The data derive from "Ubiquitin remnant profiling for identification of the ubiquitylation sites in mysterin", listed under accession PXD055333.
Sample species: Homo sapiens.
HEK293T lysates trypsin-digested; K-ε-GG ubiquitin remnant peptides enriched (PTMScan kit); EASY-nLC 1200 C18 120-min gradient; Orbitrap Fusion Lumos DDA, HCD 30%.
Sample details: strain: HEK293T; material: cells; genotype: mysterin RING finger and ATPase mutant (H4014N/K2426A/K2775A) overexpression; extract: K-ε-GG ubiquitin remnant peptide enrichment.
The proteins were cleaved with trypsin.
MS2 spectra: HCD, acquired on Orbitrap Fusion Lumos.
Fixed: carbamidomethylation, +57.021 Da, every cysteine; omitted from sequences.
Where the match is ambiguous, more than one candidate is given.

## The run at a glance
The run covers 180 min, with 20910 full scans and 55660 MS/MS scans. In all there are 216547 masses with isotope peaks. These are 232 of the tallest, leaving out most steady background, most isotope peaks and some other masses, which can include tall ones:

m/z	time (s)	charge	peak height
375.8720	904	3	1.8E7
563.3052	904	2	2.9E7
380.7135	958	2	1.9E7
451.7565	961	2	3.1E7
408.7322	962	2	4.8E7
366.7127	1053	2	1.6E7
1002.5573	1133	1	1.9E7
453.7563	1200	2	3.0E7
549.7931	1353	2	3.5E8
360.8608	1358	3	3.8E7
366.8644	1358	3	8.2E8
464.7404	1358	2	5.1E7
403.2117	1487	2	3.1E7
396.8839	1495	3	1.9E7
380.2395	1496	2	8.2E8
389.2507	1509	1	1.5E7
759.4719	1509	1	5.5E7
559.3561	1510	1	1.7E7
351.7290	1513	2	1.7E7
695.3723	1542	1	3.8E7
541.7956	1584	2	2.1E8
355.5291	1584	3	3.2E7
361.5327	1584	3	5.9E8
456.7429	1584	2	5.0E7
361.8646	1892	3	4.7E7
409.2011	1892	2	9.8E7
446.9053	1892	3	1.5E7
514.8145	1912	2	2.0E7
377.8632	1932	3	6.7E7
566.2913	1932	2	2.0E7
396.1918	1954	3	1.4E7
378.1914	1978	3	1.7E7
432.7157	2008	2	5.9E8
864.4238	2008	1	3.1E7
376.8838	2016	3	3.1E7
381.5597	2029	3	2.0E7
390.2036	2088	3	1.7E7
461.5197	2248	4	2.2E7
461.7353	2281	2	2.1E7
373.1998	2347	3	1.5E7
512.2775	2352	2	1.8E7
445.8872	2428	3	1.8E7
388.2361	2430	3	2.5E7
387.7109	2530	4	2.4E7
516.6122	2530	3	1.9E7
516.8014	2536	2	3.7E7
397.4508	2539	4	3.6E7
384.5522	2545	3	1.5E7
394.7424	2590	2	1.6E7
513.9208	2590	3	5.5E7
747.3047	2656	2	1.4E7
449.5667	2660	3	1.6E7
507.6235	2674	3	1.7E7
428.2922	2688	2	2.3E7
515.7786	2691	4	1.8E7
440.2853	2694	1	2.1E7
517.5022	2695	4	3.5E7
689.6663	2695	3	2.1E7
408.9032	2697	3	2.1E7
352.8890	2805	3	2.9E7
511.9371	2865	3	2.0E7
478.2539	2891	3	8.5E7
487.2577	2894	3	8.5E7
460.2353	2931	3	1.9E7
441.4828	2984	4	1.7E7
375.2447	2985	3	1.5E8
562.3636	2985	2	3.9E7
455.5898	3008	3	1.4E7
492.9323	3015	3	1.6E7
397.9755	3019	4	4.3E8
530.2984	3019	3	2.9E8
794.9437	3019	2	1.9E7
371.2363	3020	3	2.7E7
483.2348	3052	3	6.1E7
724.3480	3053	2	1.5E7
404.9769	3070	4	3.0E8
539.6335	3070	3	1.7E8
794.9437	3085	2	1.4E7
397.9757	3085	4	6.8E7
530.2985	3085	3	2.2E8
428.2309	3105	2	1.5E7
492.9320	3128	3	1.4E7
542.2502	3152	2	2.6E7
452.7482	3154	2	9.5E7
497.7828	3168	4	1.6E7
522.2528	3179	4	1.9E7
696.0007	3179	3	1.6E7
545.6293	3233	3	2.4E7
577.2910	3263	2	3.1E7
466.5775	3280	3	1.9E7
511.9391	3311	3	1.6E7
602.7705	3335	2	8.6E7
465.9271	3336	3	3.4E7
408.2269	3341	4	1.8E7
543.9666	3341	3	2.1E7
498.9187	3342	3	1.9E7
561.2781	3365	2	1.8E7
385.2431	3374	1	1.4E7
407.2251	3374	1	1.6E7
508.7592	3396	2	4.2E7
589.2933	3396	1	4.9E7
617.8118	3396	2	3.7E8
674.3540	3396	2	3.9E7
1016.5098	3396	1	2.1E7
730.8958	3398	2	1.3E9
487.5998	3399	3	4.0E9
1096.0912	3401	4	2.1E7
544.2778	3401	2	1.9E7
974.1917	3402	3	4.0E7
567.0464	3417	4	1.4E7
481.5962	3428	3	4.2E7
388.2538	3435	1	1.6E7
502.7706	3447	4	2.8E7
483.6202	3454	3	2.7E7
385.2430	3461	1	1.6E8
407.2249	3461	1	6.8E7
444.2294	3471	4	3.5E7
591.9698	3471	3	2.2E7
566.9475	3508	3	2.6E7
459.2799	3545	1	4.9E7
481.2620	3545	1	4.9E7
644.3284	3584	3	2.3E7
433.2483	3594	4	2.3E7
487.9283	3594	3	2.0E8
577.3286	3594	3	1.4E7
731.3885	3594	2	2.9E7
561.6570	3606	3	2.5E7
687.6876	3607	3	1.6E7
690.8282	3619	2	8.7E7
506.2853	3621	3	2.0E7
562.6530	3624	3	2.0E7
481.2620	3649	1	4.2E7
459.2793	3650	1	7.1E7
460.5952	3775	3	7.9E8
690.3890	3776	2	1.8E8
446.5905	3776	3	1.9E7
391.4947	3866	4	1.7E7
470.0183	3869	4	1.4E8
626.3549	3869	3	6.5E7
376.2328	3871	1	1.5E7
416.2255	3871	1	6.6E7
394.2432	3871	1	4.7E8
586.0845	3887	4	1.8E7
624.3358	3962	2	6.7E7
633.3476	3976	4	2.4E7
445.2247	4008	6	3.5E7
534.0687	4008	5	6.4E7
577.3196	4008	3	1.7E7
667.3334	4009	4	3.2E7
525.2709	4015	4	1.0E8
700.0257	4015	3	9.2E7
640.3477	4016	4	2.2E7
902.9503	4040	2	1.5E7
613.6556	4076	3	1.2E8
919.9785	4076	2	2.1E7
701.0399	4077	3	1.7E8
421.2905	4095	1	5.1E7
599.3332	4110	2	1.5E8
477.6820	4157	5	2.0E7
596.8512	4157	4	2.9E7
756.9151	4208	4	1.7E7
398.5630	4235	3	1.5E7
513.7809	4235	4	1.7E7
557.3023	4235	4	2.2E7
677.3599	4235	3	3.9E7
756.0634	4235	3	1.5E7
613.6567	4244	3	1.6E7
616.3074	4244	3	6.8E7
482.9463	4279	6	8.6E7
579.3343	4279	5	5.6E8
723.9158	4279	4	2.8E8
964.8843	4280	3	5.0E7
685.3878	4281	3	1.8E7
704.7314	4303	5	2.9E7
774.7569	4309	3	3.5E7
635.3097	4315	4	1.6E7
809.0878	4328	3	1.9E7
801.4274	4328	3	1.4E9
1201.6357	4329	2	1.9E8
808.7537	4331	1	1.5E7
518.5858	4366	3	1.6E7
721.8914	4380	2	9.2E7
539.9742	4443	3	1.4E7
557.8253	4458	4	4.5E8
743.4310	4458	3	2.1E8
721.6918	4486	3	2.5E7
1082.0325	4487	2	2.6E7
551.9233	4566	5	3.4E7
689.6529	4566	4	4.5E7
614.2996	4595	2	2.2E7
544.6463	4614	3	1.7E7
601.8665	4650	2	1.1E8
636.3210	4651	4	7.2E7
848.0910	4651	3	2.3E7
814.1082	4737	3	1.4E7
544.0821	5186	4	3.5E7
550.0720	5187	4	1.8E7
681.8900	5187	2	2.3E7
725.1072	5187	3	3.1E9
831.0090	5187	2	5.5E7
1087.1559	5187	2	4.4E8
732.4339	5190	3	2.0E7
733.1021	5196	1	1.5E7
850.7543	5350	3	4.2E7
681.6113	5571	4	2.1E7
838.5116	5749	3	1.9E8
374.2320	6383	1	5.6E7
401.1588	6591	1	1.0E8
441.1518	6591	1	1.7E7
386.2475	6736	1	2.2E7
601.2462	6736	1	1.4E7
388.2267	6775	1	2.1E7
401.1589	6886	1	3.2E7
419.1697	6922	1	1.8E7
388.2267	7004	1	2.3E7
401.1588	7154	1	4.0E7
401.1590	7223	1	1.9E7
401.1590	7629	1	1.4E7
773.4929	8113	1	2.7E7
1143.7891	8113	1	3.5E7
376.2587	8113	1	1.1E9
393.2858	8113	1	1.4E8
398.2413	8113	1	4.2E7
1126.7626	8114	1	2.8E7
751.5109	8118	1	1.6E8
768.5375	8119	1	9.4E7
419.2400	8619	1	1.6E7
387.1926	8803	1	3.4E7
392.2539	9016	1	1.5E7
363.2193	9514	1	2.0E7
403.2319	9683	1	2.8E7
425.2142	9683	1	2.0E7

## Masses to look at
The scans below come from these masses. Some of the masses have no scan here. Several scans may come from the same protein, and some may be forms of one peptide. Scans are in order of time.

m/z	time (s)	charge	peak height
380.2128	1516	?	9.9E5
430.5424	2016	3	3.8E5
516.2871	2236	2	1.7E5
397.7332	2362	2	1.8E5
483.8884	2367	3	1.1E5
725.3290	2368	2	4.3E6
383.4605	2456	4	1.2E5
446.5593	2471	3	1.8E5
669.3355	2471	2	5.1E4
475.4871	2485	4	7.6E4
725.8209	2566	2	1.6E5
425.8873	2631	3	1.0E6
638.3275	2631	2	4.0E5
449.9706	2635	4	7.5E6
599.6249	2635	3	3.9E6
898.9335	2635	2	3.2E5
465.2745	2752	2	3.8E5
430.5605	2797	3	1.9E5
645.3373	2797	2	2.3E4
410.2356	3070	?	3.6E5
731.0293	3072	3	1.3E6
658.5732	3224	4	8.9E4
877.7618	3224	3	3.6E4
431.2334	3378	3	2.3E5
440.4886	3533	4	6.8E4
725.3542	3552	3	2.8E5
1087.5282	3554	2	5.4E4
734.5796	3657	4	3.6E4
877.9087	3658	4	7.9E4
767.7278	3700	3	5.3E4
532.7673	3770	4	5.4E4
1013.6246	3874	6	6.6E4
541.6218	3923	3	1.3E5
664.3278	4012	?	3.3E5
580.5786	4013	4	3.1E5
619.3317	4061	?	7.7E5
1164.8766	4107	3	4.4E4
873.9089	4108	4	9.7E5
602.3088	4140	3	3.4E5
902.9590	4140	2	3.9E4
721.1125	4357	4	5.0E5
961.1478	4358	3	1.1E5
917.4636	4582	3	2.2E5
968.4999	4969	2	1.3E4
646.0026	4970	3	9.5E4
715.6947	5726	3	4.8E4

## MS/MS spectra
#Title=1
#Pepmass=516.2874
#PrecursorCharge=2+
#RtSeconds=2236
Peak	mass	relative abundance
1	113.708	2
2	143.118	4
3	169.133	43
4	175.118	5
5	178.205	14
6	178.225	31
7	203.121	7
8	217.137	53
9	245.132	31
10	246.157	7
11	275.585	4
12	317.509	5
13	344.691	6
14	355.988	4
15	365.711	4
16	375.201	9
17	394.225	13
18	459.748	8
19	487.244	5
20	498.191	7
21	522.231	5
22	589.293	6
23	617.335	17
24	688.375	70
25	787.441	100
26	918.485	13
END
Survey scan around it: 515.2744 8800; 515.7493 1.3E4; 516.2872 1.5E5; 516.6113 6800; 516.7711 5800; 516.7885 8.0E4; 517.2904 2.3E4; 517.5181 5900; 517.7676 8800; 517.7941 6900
Candidates, best first:
#1 LMVAK[+114.0429]EAR	firm, 99%
From: Signal recognition particle 9 kDa protein (SRP9, P49458)
Assignments: 175.118 [y1] | 246.157 [y2] | 375.201 [y3] | 617.335 [y4] | 688.375 [y5] | 344.691 [y5²⁺] | 787.441 [y6] | 394.225 [y6²⁺] | 918.485 [y7] | 459.748 [y7²⁺] | 245.132 [b2] | 217.137 [a2]

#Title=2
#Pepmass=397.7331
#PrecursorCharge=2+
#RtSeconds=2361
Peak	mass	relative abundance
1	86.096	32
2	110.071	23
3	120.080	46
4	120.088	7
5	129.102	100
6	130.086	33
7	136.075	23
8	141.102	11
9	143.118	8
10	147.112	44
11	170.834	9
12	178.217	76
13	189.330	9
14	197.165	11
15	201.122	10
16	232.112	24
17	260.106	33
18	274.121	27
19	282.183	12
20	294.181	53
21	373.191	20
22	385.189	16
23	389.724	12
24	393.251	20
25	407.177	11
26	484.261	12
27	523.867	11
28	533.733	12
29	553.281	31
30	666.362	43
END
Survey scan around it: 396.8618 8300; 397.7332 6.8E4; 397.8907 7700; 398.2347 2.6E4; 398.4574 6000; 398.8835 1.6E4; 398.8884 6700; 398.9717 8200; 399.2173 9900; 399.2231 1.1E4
Candidates, best first:
#1 KMIGAFK	fair, 70%
#2 something unlisted	speculative, 30%
From: Electrogenic sodium bicarbonate cotransporter 4 (SLC4A5, Q9BY07), if the peptide is right
Assignments: 147.112 [y1] | 294.181 [y2] | 666.362 [y6] | 129.102 [y1-H2O] | 130.086 [y1-NH3] | 484.261 [b5-NH3] | 373.191 [int MIGA] | 86.096 [imm L/I] | 120.080 [imm F]

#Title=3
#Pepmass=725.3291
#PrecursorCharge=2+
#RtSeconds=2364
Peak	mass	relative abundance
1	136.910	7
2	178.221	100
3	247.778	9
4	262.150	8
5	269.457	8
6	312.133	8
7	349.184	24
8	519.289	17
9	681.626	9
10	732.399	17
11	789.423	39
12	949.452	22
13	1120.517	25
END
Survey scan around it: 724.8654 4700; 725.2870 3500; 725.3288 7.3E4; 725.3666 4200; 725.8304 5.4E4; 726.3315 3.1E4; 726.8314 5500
Candidates, best first:
#1 GGAGSGNCGGGVGISSR	good, 90%
From: Zinc finger protein 654 (ZNF654, Q8IZM8)
Assignments: 262.150 [y2] | 349.184 [y3] | 519.289 [y5] | 732.399 [y8] | 789.423 [y9] | 949.452 [y10] | 1120.517 [y12] | 312.133 [b5-H2O]

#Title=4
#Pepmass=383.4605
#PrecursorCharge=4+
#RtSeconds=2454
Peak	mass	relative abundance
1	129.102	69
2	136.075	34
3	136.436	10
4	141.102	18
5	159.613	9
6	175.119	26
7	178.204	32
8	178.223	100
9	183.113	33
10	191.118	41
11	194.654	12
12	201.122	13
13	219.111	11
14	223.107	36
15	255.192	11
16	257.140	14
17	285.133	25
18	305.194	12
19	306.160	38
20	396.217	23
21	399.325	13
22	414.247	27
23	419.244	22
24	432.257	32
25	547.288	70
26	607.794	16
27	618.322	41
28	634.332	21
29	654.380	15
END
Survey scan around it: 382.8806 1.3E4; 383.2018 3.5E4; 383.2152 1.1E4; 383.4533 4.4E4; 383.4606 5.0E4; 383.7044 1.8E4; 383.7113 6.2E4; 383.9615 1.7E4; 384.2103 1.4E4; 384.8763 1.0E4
Candidates, best first:
#1 KIEK[+114.0429]FHSQLMR	fair, 80%
#2 K[+114.0429]IEKFHSQLMR	speculative, 10%
The fragments leave the site open.
From: Signal recognition particle 9 kDa protein (SRP9, P49458)
Assignments, assuming the first: 175.119 [y1] | 306.160 [y2] | 419.244 [y3] | 634.332 [y5]

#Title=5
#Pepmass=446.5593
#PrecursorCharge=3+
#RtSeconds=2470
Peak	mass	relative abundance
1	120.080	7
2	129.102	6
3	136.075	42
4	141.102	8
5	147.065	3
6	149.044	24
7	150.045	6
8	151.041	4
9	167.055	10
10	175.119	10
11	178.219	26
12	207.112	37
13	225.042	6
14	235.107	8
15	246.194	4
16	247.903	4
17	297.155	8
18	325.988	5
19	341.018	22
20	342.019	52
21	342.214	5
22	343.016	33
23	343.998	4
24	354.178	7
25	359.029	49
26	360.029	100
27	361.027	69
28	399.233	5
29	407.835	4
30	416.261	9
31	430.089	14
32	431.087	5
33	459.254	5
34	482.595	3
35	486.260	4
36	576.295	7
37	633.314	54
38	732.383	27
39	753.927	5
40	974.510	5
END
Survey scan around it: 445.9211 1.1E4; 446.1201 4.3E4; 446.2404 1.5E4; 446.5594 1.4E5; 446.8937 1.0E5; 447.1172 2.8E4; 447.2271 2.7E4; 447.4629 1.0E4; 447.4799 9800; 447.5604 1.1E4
Candidates, best first:
#1 AYEK[+114.0429]VGCQLR	firm, 99%
From: MORC family CW-type zinc finger protein 3 (MORC3, Q14149)
Assignments: 175.119 [y1] | 416.261 [y3] | 576.295 [y4] | 633.314 [y5] | 732.383 [y6] | 974.510 [y7] | 235.107 [b2] | 399.233 [y3-NH3] | 207.112 [a2] | 136.075 [imm Y]

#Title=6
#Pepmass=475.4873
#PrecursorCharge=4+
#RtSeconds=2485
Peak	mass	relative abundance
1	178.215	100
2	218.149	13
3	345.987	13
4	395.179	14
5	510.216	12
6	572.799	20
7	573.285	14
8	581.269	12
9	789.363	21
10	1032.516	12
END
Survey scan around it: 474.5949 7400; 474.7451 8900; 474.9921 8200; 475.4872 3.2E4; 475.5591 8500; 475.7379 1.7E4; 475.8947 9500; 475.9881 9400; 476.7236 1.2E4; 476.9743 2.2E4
Candidates, best first:
#1 QFHNEVLK[+114.0429]AHNEYR	tentative, 60%
#2 something unlisted	tentative, 40%
From: Golgi-associated plant pathogenesis-related protein 1 (GLIPR2, Q9H4G4), if the peptide is right
Assignments: 581.269 [y4] | 789.363 [y6] | 395.179 [y6²⁺] | 572.799 [y8²⁺] | 510.216 [b4-NH3]

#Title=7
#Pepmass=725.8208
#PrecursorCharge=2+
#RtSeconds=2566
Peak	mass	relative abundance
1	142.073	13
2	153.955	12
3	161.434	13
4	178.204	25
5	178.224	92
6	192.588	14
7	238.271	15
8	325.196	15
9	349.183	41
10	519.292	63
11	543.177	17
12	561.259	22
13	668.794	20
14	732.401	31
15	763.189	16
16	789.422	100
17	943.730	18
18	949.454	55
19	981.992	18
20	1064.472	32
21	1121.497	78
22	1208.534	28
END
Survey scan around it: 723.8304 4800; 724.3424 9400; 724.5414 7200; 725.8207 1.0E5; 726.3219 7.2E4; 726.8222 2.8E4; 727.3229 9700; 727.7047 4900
Compared with scan 3, the neutral mass is about 0.98 Da heavier. Recurring here: that scan's y3, y5, y8, y9 and y10. Moved by the same mass: scan 3's y12 to 1121.497.
Candidates, best first:
#1 GGAGSGN[+0.9840]CGGGVGISSR	firm, 99%
From: Zinc finger protein 654 (ZNF654, Q8IZM8)
Assignments: 349.183 [y3] | 519.292 [y5] | 732.401 [y8] | 789.422 [y9] | 949.454 [y10] | 1064.472 [y11] | 1121.497 [y12] | 561.259 [y12²⁺] | 1208.534 [y13] | 668.794 [y15²⁺]

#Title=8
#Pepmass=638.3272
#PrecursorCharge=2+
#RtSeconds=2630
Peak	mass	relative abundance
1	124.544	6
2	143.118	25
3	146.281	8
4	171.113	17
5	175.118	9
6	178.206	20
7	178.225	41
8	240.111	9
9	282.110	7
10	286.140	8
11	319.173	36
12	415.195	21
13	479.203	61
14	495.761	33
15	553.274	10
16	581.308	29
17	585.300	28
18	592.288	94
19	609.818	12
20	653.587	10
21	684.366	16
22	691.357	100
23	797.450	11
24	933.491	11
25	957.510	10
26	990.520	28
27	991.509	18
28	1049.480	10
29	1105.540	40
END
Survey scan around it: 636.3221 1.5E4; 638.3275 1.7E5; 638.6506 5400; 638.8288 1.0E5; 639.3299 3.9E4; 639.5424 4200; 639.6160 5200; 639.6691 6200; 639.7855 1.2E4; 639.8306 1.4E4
Candidates, best first:
#1 GLDGK[+114.0429]VICGSR	firm, 99%
From: Serine/arginine-rich splicing factor 7 (SRSF7, Q16629)
Assignments: 175.118 [y1] | 319.173 [y3] | 479.203 [y4] | 592.288 [y5] | 691.357 [y6] | 933.491 [y7] | 990.520 [y8] | 495.761 [y8²⁺] | 1105.540 [y9] | 553.274 [y9²⁺] | 609.818 [y10²⁺] | 171.113 [b2] | 286.140 [b3] | 585.300 [b5] | 684.366 [b6] | 797.450 [b7] | 143.118 [a2] | 415.195 [int DGK[+114.0429]]

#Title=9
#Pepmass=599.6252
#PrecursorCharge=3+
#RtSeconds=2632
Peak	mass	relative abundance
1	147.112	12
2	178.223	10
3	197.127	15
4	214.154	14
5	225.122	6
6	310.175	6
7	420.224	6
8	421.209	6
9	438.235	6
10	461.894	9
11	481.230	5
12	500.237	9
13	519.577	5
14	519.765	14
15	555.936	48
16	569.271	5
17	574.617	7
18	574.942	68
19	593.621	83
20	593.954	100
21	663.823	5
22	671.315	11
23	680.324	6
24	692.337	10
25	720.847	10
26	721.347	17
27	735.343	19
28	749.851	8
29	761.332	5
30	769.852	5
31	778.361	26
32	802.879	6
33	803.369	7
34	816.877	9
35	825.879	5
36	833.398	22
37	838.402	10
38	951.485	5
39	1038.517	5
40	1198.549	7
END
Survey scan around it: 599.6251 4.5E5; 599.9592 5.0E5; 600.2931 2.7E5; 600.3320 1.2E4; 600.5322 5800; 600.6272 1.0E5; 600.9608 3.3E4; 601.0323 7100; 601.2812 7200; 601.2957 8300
Candidates, best first:
#1 QLDK[+114.0429]CSIERDQYK	firm, 99%
From: MORC family CW-type zinc finger protein 3 (MORC3, Q14149)
Assignments: 147.112 [y1] | 310.175 [y2] | 438.235 [y3] | 838.402 [y6] | 951.485 [y7] | 1038.517 [y8] | 519.765 [y8²⁺] | 1198.549 [y9] | 720.847 [y10²⁺] | 778.361 [y11²⁺] | 680.324 [b10²⁺] | 825.879 [b12²⁺] | 420.224 [y3-H2O] | 421.209 [y3-NH3] | 692.337 [y5-NH3] | 769.852 [y11-NH3²⁺] | 225.122 [b2-NH3] | 671.315 [b10-H2O²⁺] | 735.343 [b11-H2O²⁺] | 816.877 [b12-H2O²⁺] | 214.154 [a2] | 593.621 [p-H2O³⁺] | 593.954 [p-NH3³⁺] | 721.347 [y10²⁺ M+1]

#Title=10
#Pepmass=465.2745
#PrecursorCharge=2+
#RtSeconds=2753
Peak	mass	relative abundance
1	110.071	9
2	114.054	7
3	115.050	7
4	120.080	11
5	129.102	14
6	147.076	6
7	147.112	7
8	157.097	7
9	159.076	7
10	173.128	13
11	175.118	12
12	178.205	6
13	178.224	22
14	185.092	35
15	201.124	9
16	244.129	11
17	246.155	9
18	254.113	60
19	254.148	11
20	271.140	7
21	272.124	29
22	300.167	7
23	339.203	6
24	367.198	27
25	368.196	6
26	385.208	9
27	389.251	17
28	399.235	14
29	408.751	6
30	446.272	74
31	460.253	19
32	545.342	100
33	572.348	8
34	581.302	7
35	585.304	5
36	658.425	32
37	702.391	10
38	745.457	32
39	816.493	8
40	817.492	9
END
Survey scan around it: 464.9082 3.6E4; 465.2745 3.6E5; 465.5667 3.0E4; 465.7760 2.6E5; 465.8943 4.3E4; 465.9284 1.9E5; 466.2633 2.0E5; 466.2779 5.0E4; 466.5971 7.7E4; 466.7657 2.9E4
Candidates, best first:
#1 [+42.0106]-AASLVGK[+114.0429]K	good, 95%
From: Inosine triphosphate pyrophosphatase (ITPA, Q9BY32)
Assignments: 147.112 [y1] | 389.251 [y2] | 446.272 [y3] | 545.342 [y4] | 658.425 [y5] | 745.457 [y6] | 816.493 [y7] | 408.751 [y7²⁺] | 114.054 [b1] | 185.092 [b2] | 272.124 [b3] | 385.208 [b4] | 129.102 [y1-H2O] | 254.113 [b3-H2O] | 367.198 [b4-H2O] | 157.097 [a2] | 244.129 [a3] | 159.076 [int AS] | 173.128 [int SL-CO] | 201.124 [int SL] | 300.167 [int GK[+114.0429]] | 399.235 [int VGK[+114.0429]] | 817.492 [y7 M+1]

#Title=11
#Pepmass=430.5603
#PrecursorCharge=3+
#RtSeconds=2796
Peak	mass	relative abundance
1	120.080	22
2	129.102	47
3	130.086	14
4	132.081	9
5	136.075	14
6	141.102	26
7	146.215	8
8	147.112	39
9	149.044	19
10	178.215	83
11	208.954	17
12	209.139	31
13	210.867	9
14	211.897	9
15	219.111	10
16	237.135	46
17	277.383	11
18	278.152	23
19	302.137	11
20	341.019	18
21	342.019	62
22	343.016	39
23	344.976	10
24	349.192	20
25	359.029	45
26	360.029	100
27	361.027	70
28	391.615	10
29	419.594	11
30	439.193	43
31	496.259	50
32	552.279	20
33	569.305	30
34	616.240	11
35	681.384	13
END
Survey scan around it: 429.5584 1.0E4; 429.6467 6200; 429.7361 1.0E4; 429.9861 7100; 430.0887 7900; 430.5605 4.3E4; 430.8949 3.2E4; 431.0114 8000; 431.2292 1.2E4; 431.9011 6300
Candidates, best first:
#1 HVSDLK[+114.0429]FAMK	firm, 99%
From: Dihydroxyacetone phosphate acyltransferase (GNPAT, O15228)
Assignments: 147.112 [y1] | 278.152 [y2] | 349.192 [y3] | 496.259 [y4] | 237.135 [b2] | 439.193 [b4] | 552.279 [b5] | 129.102 [y1-H2O] | 130.086 [y1-NH3] | 209.139 [a2] | 302.137 [int VSD] | 120.080 [imm F]

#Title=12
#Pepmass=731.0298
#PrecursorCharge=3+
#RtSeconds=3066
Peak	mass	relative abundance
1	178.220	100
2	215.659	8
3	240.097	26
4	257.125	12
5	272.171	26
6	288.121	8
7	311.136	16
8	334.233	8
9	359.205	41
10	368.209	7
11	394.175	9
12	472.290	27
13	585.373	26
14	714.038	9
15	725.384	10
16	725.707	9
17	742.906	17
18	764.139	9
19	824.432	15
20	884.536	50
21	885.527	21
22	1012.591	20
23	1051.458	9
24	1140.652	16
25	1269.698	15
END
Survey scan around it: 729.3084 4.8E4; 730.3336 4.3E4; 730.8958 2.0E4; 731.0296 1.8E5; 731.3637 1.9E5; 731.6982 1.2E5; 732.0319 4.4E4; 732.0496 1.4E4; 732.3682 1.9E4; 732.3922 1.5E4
Candidates, best first:
#1 QQATDYSQEQQGK[+114.0429]LLSPR	firm, 99%
From: Zinc finger protein 40 (HIVEP1, P15822)
Assignments: 272.171 [y2] | 359.205 [y3] | 472.290 [y4] | 585.373 [y5] | 884.536 [y7] | 1012.591 [y8] | 1140.652 [y9] | 1269.698 [y10] | 742.906 [y12²⁺] | 824.432 [y13²⁺] | 257.125 [b2] | 240.097 [b2-NH3] | 311.136 [b3-NH3] | 288.121 [int ATD]

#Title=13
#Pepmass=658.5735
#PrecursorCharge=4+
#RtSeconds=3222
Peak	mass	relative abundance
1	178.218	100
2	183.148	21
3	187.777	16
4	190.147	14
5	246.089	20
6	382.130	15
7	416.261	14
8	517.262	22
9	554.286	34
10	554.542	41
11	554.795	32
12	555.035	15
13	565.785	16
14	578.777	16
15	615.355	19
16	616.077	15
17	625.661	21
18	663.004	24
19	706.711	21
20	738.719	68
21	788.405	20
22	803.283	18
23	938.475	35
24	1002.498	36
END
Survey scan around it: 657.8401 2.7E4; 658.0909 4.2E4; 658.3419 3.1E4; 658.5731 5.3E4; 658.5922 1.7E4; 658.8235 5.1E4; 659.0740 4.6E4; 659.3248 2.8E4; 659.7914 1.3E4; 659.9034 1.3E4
Candidates, best first:
#1 GDMNPLEGK[+114.0429]QDSHVGTVHAQLQR	good, 90%
From: Zinc finger protein 40 (HIVEP1, P15822)
Assignments: 416.261 [y3] | 615.355 [y5] | 788.405 [y14²⁺] | 625.661 [y16³⁺] | 1002.498 [y17²⁺] | 738.719 [y19³⁺]

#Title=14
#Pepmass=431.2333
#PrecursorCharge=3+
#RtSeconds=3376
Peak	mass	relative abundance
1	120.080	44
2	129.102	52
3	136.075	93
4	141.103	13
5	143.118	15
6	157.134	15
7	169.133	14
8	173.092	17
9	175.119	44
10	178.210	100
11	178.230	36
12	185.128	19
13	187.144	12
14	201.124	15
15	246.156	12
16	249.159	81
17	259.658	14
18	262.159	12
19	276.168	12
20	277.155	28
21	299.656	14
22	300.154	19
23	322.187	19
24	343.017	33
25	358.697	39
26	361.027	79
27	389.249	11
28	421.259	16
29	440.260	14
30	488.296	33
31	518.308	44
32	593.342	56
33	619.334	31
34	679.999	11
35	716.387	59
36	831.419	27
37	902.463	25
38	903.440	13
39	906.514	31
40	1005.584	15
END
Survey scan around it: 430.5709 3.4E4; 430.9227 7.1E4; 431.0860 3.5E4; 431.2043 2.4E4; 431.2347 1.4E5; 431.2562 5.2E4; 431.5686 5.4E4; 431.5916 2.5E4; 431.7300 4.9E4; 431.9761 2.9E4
Candidates, best first:
#1 LYLADPMK[+114.0429]AR	firm, 99%
From: Signal recognition particle 9 kDa protein (SRP9, P49458)
Assignments: 175.119 [y1] | 246.156 [y2] | 488.296 [y3] | 619.334 [y4] | 716.387 [y5] | 358.697 [y5²⁺] | 831.419 [y6] | 277.155 [b2] | 249.159 [a2] | 300.154 [int LAD] | 136.075 [imm Y]

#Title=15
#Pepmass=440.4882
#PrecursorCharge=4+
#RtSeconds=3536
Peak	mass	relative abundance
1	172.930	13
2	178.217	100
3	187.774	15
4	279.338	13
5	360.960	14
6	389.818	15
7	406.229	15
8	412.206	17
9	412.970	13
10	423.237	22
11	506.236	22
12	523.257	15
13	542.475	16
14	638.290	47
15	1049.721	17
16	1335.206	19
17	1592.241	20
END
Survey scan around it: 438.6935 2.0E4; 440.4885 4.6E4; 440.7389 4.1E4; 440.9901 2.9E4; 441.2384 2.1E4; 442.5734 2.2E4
Candidates, best first:
#1 LLHGTLIMK[+114.0429]DSNFR	tentative, 60%
#2 something unlisted	tentative, 40%
From: Integrator complex subunit 11 (INTS11, Q5TA45), if the peptide is right
Assignments: 523.257 [y4] | 638.290 [y5] | 506.236 [y7²⁺]

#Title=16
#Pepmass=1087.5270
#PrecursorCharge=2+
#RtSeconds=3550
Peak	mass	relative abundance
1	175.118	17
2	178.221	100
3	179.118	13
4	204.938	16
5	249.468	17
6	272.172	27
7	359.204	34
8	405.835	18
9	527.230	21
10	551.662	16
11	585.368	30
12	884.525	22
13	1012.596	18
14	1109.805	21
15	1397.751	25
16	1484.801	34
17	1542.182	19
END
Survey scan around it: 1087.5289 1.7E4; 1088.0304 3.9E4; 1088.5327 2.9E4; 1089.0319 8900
Relative to scan 12, this peptide measures about 17.03 Da lighter. The peaks in common include scan 12's y2, y3, y5, y7 and y8.
Candidates, best first:
#1 [-17.0265]-QQATDYSQEQQGK[+114.0429]LLSPR	good, 90%
From: Zinc finger protein 40 (HIVEP1, P15822)
Assignments: 175.118 [y1] | 272.172 [y2] | 359.204 [y3] | 585.368 [y5] | 884.525 [y7] | 1012.596 [y8] | 1397.751 [y11] | 1484.801 [y12]

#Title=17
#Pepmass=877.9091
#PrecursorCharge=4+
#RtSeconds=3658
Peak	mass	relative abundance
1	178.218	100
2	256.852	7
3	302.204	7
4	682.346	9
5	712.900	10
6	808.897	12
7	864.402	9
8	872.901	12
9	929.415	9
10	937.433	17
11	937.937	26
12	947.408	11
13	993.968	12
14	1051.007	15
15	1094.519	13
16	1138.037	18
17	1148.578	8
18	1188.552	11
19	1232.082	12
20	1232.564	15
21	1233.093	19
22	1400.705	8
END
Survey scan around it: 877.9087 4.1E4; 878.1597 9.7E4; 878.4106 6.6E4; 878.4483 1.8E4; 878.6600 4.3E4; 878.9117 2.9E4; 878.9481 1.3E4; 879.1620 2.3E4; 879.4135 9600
Candidates, best first:
#1 STNQQTATDVSTSSNIEESVNHM[+15.9949]DGESLK[+114.0429]LR	good, 90%
From: MORC family CW-type zinc finger protein 3 (MORC3, Q14149)
Assignments: 872.901 [y14²⁺] | 937.433 [y15²⁺] | 993.968 [y16²⁺] | 1051.007 [y17²⁺] | 1094.519 [y18²⁺] | 1138.037 [y19²⁺] | 1188.552 [y20²⁺] | 1232.082 [y21²⁺] | 947.408 [b9] | 864.402 [y14-NH3²⁺] | 937.937 [y15²⁺ M+1]

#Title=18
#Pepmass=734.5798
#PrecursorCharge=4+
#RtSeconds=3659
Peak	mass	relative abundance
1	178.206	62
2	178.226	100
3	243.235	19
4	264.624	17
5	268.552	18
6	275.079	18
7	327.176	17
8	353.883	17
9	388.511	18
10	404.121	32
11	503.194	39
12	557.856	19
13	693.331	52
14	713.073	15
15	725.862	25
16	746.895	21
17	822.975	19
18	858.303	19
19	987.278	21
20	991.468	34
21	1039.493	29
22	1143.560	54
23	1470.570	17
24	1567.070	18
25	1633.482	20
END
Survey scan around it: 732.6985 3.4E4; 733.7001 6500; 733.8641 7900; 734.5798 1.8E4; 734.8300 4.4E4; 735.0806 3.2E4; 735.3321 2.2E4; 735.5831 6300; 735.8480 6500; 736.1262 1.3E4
Candidates, best first:
#1 NCEVPEEPEDEDLVHPTYEK[+114.0429]TYK	fair, 80%
#2 NCEVPEEPEDEDLVHPTYEKTYK[+114.0429]	speculative, 10%
The fragments leave the site open.
From: MORC family CW-type zinc finger protein 3 (MORC3, Q14149)
Assignments, assuming the first: 746.895 [y11²⁺] | 1039.493 [y16²⁺] | 693.331 [y16³⁺] | 275.079 [b2] | 404.121 [b3] | 503.194 [b4]

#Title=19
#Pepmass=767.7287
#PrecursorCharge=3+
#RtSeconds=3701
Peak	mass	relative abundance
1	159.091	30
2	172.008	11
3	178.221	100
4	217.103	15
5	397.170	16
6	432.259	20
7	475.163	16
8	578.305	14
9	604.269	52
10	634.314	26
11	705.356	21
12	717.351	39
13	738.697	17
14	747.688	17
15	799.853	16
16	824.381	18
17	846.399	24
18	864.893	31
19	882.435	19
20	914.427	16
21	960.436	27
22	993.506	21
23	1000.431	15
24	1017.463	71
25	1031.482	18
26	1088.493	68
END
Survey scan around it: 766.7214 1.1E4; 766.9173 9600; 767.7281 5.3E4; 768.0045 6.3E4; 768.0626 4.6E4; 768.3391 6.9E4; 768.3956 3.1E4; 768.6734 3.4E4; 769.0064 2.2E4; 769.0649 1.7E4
Candidates, best first:
#1 AKESLK[+114.0429]ELSLAGNELGDEGAR	tentative, 55%
#2 AK[+114.0429]ESLKELSLAGNELGDEGAR	speculative, 35%
The fragments leave the site open.
From: Ribonuclease inhibitor (RNH1, P13489)
Assignments, assuming the first: 604.269 [y6] | 717.351 [y7] | 846.399 [y8] | 960.436 [y9] | 1017.463 [y10] | 1088.493 [y11] | 1000.431 [y10-NH3]

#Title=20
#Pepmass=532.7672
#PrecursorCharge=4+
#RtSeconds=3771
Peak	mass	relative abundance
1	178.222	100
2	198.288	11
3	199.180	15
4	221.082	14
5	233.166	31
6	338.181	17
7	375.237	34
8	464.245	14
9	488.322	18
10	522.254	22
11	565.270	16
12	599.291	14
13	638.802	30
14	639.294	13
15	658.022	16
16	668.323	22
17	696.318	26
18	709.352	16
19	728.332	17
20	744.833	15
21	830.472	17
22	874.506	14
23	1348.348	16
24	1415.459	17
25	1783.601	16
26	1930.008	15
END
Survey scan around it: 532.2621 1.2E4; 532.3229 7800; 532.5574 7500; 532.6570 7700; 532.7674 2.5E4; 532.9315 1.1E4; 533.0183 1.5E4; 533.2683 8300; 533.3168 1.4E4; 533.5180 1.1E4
Candidates, best first:
#1 AVK[+114.0429]LNPDFSDAKENFYR	firm, 99%
From: Protein arginine N-methyltransferase 9 (PRMT9, Q6P2P2)
Assignments: 338.181 [y2] | 599.291 [y4] | 728.332 [y5] | 464.245 [y7²⁺] | 565.270 [y9²⁺] | 638.802 [y10²⁺] | 696.318 [y11²⁺] | 744.833 [y12²⁺]

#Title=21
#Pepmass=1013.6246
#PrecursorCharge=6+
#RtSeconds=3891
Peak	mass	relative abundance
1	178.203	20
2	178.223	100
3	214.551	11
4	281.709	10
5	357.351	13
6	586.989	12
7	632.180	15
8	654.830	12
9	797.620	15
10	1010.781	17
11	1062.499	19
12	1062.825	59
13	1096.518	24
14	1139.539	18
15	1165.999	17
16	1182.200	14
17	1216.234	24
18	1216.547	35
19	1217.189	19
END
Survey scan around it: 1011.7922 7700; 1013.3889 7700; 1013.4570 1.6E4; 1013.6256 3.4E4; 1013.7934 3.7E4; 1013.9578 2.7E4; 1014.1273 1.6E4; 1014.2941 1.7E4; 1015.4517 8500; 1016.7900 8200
Candidates, best first: unassigned

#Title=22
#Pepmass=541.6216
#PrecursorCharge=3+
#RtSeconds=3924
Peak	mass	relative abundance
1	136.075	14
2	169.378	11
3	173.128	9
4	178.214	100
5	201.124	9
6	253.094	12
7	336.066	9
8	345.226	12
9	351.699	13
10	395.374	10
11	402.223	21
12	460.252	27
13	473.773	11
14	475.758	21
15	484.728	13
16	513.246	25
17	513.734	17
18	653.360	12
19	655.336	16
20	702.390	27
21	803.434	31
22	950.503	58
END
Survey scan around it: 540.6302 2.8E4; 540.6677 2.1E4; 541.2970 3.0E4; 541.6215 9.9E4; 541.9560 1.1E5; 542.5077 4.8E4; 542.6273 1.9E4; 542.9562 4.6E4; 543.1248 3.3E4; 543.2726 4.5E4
Candidates, best first:
#1 QGLSSSIFTK[+114.0429]DLGR	good, 90%
From: Alpha-aminoadipic semialdehyde dehydrogenase (ALDH7A1, P49419)
Assignments: 345.226 [y3] | 460.252 [y4] | 702.390 [y5] | 351.699 [y5²⁺] | 803.434 [y6] | 402.223 [y6²⁺] | 950.503 [y7] | 475.758 [y7²⁺] | 655.336 [b7-H2O] | 173.128 [int LS-CO] | 201.124 [int LS]

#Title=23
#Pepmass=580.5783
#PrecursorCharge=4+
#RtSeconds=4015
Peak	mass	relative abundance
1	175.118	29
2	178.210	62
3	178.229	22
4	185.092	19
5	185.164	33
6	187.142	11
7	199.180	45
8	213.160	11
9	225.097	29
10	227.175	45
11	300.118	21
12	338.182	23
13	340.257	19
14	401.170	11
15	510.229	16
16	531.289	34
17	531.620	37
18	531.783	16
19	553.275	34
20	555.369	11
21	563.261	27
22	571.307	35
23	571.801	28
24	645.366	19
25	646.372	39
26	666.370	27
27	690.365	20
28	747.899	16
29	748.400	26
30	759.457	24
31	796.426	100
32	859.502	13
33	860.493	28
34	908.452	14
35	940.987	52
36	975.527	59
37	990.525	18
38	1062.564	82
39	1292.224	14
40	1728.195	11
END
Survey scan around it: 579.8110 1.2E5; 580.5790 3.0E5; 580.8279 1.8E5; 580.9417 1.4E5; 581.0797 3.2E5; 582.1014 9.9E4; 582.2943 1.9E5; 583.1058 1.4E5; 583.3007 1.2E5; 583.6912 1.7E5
Candidates, best first:
#1 LLIVSTTPYSEKDTK[+114.0429]QILR	tentative, 55%
#2 LLIVSTTPYSEK[+114.0429]DTKQILR	speculative, 30%
The fragments leave the site open.
From: RuvB-like 2 (RUVBL2, Q9Y230)
Assignments, assuming the first: 175.118 [y1] | 666.370 [y10²⁺] | 747.899 [y11²⁺] | 796.426 [y12²⁺] | 531.289 [y12³⁺] | 940.987 [y15²⁺] | 990.525 [y16²⁺] | 227.175 [b2] | 340.257 [b3] | 199.180 [a2] | 531.620 [y12³⁺ M+1] | 748.400 [y11²⁺ M+1]

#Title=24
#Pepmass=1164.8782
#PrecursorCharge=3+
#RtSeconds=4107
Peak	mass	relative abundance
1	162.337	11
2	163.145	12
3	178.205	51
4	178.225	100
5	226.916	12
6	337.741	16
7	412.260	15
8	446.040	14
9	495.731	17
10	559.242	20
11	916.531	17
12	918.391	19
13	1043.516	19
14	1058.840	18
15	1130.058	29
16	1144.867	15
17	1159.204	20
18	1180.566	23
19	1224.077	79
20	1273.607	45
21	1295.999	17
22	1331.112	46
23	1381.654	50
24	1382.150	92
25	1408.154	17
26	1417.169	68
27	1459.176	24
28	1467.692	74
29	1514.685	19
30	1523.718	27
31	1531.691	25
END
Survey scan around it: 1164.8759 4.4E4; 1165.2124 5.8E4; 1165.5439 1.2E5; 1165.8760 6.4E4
Relative to scan 17, this peptide measures about 15.99 Da lighter. Shifted by that mass, divided by the ion's charge: that scan's y19²⁺ to 1130.058, y20²⁺ to 1180.566, y21²⁺ to 1224.077.
Candidates, best first:
#1 STNQQTATDVSTSSNIEESVNHMDGESLK[+114.0429]LR	good, 90%
From: MORC family CW-type zinc finger protein 3 (MORC3, Q14149)
Assignments: 916.531 [y7] | 1130.058 [y19²⁺] | 1180.566 [y20²⁺] | 1224.077 [y21²⁺] | 1273.607 [y22²⁺] | 1331.112 [y23²⁺] | 1381.654 [y24²⁺] | 1417.169 [y25²⁺] | 1467.692 [y26²⁺] | 1531.691 [y27²⁺] | 559.242 [b5] | 1408.154 [y25-H2O²⁺] | 1459.176 [y26-NH3²⁺] | 1159.204 [p-NH3³⁺] | 1382.150 [y24²⁺ M+1]

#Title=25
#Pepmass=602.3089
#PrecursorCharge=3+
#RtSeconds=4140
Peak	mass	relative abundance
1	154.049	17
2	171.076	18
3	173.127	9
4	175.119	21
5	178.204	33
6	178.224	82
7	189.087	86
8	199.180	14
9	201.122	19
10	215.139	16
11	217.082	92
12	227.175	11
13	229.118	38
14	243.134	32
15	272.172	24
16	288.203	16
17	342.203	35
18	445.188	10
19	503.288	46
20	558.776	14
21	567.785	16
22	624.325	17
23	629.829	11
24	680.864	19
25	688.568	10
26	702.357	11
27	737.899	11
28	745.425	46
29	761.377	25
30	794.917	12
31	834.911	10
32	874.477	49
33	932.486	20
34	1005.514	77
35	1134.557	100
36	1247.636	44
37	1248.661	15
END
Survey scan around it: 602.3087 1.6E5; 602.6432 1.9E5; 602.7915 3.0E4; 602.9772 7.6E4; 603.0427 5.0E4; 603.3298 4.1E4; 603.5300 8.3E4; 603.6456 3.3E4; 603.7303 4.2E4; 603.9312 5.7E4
Candidates, best first:
#1 SEVELLEMEK[+114.0429]SQIR	firm, 99%
From: MORC family CW-type zinc finger protein 3 (MORC3, Q14149)
Assignments: 175.119 [y1] | 288.203 [y2] | 503.288 [y4] | 745.425 [y5] | 874.477 [y6] | 1005.514 [y7] | 1134.557 [y8] | 567.785 [y8²⁺] | 1247.636 [y9] | 624.325 [y9²⁺] | 680.864 [y10²⁺] | 794.917 [y12²⁺] | 217.082 [b2] | 445.188 [b4] | 558.776 [y8-H2O²⁺] | 189.087 [a2] | 199.180 [int LL-CO] | 201.122 [int EV-CO] | 215.139 [int EL-CO] | 227.175 [int LL] | 229.118 [int EV] | 243.134 [int EL] | 342.203 [int VEL]

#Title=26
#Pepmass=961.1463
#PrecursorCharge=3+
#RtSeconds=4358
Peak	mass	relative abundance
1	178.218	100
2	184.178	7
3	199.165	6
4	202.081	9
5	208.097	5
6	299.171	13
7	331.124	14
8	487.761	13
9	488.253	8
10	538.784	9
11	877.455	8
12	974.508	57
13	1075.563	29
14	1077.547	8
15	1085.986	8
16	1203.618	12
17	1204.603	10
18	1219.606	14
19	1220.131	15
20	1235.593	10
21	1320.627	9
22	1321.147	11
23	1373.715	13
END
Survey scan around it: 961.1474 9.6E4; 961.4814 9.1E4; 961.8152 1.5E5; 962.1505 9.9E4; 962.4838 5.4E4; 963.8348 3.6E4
Candidates, best first:
#1 SNELGDVGVHCVLQGLQTPSCK[+114.0429]IQK	good, 90%
From: Ribonuclease inhibitor (RNH1, P13489)
Assignments: 877.455 [y6] | 974.508 [y7] | 487.761 [y7²⁺] | 1075.563 [y8] | 1203.618 [y9] | 1373.715 [y11] | 1219.606 [y21²⁺] | 202.081 [b2] | 331.124 [b3] | 299.171 [int LQG]

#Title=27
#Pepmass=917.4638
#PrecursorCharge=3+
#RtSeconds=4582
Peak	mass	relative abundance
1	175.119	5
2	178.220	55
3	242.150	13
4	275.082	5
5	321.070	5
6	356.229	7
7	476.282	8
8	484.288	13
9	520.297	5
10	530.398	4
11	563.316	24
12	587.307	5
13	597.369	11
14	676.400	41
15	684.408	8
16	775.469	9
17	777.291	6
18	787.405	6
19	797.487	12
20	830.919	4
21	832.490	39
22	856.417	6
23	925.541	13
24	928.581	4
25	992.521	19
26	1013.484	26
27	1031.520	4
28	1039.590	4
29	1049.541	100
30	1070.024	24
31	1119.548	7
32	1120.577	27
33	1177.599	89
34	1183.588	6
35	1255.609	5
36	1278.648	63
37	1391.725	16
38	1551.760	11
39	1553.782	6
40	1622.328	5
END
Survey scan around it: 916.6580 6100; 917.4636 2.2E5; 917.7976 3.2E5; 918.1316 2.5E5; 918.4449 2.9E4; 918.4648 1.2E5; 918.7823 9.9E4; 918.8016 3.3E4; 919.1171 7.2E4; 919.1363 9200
Candidates, best first:
#1 IQK[+114.0429]LSLQNCCLTGAGCGVLSSTLR	firm, 99%
From: Ribonuclease inhibitor (RNH1, P13489)
Assignments: 175.119 [y1] | 476.282 [y4] | 563.316 [y5] | 676.400 [y6] | 775.469 [y7] | 832.490 [y8] | 992.521 [y9] | 1049.541 [y10] | 1120.577 [y11] | 1177.599 [y12] | 1278.648 [y13] | 1391.725 [y14] | 1551.760 [y15] | 242.150 [b2] | 484.288 [b3] | 597.369 [b4] | 684.408 [b5] | 797.487 [b6] | 925.541 [b7] | 1039.590 [b8] | 520.297 [b8²⁺] | 275.082 [int NC] | 321.070 [int CC] | 356.229 [int K[+114.0429]L]

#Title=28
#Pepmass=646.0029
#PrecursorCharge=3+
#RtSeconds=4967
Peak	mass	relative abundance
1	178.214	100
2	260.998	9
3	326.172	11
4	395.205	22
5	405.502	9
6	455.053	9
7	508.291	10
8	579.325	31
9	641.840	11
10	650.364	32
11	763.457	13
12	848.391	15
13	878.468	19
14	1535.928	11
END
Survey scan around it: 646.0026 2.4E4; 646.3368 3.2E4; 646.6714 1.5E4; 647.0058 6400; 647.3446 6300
Candidates, best first:
#1 NNK[+114.0429]FETPLDLAALYGR	good, 90%
From: Ankyrin repeat and SAM domain-containing protein 1A (ANKS1A, Q92625)
Assignments: 395.205 [y3] | 508.291 [y4] | 579.325 [y5] | 650.364 [y6] | 763.457 [y7] | 878.468 [y8] | 848.391 [b6] | 326.172 [int PLD]

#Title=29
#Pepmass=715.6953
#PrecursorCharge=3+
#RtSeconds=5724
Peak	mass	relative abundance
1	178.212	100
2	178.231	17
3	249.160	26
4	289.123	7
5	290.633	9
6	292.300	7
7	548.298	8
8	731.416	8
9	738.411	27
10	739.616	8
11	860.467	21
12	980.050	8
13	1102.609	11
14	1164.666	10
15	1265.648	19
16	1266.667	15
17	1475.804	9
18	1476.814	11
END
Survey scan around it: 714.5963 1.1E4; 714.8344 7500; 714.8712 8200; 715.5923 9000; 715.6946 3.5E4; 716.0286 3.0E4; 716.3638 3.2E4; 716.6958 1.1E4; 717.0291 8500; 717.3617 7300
Candidates, best first:
#1 IYDYDPLYK[+114.0429]EALQMLR	good, 90%
From: DNA dC->dU-editing enzyme APOBEC-3A (APOBEC3A, P31941) (or a close relative)
Assignments: 731.416 [y6] | 860.467 [y7] | 1102.609 [y8] | 1265.648 [y9] | 1475.804 [y11] | 738.411 [y11²⁺] | 249.160 [a2] | 1476.814 [y11 M+1]

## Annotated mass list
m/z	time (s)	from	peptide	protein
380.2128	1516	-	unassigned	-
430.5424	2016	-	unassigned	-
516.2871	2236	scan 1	LMVAK[+114.0429]EAR	SRP9
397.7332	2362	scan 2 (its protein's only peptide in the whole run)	KMIGAFK (uncertain)	SLC4A5, if the peptide is right (rests on one peptide)
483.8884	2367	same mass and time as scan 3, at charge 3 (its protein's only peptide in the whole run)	GGAGSGNCGGGVGISSR	ZNF654 (rests on one peptide)
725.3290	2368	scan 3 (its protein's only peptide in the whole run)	GGAGSGNCGGGVGISSR	ZNF654 (rests on one peptide)
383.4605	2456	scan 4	KIEK[+114.0429]FHSQLMR (site uncertain)	SRP9
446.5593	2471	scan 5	AYEK[+114.0429]VGCQLR	MORC3
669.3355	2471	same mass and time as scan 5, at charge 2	AYEK[+114.0429]VGCQLR	MORC3
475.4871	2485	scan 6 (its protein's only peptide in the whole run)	QFHNEVLK[+114.0429]AHNEYR (uncertain)	GLIPR2, if the peptide is right (rests on one peptide)
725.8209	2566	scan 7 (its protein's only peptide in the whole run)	GGAGSGN[+0.9840]CGGGVGISSR	ZNF654 (rests on one peptide)
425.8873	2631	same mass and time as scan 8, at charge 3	GLDGK[+114.0429]VICGSR	SRSF7
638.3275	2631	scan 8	GLDGK[+114.0429]VICGSR	SRSF7
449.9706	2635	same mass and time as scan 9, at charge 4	QLDK[+114.0429]CSIERDQYK	MORC3
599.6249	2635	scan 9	QLDK[+114.0429]CSIERDQYK	MORC3
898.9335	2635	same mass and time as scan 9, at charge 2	QLDK[+114.0429]CSIERDQYK	MORC3
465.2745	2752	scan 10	[+42.0106]-AASLVGK[+114.0429]K	ITPA
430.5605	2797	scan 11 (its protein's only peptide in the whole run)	HVSDLK[+114.0429]FAMK	GNPAT (rests on one peptide)
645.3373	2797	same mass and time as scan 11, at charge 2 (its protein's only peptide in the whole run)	HVSDLK[+114.0429]FAMK	GNPAT (rests on one peptide)
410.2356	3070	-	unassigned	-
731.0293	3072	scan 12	QQATDYSQEQQGK[+114.0429]LLSPR	HIVEP1
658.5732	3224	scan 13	GDMNPLEGK[+114.0429]QDSHVGTVHAQLQR	HIVEP1
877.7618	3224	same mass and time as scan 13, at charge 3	GDMNPLEGK[+114.0429]QDSHVGTVHAQLQR	HIVEP1
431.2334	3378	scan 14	LYLADPMK[+114.0429]AR	SRP9
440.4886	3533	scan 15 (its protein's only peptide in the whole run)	LLHGTLIMK[+114.0429]DSNFR (uncertain)	INTS11, if the peptide is right (rests on one peptide)
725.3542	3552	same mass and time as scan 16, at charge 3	[-17.0265]-QQATDYSQEQQGK[+114.0429]LLSPR	HIVEP1
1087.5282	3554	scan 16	[-17.0265]-QQATDYSQEQQGK[+114.0429]LLSPR	HIVEP1
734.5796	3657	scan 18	NCEVPEEPEDEDLVHPTYEK[+114.0429]TYK (site uncertain)	MORC3
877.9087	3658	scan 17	STNQQTATDVSTSSNIEESVNHM[+15.9949]DGESLK[+114.0429]LR	MORC3
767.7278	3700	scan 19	AKESLK[+114.0429]ELSLAGNELGDEGAR (site uncertain)	RNH1
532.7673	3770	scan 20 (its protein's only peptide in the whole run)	AVK[+114.0429]LNPDFSDAKENFYR	PRMT9 (rests on one peptide)
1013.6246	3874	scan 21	unassigned	-
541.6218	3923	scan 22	QGLSSSIFTK[+114.0429]DLGR	ALDH7A1
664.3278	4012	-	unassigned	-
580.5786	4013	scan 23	LLIVSTTPYSEKDTK[+114.0429]QILR (site uncertain)	RUVBL2
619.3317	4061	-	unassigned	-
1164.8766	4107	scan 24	STNQQTATDVSTSSNIEESVNHMDGESLK[+114.0429]LR	MORC3
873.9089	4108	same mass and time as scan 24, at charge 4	STNQQTATDVSTSSNIEESVNHMDGESLK[+114.0429]LR	MORC3
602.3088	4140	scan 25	SEVELLEMEK[+114.0429]SQIR	MORC3
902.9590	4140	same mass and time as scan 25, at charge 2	SEVELLEMEK[+114.0429]SQIR	MORC3
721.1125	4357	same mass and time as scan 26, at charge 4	SNELGDVGVHCVLQGLQTPSCK[+114.0429]IQK	RNH1
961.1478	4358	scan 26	SNELGDVGVHCVLQGLQTPSCK[+114.0429]IQK	RNH1
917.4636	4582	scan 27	IQK[+114.0429]LSLQNCCLTGAGCGVLSSTLR	RNH1
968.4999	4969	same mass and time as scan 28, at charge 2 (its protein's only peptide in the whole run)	NNK[+114.0429]FETPLDLAALYGR	ANKS1A (rests on one peptide)
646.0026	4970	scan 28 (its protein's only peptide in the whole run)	NNK[+114.0429]FETPLDLAALYGR	ANKS1A (rests on one peptide)
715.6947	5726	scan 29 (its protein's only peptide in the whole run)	IYDYDPLYK[+114.0429]EALQMLR	APOBEC3A (or a close relative) (rests on one peptide)

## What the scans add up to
- Scans 1, 4 and 14: 3 peptides of Signal recognition particle 9 kDa protein (SRP9, P49458). These scans cover residues 17-26 and 61-79 of its 86 residues.
- Scans 5, 9, 17, 18, 24 and 25: 5 peptides of MORC family CW-type zinc finger protein 3 (MORC3, Q14149). These scans cover residues 326-335, 445-467, 822-848 and 863-893 of its 939 residues.
- Scans 12, 13 and 16: 2 peptides of Zinc finger protein 40 (HIVEP1, P15822). These scans cover residues 626-666 of its 2718 residues.
- Scans 19, 26 and 27: 3 peptides of Ribonuclease inhibitor (RNH1, P13489). These scans cover residues 65-110 and 282-302 of its 461 residues.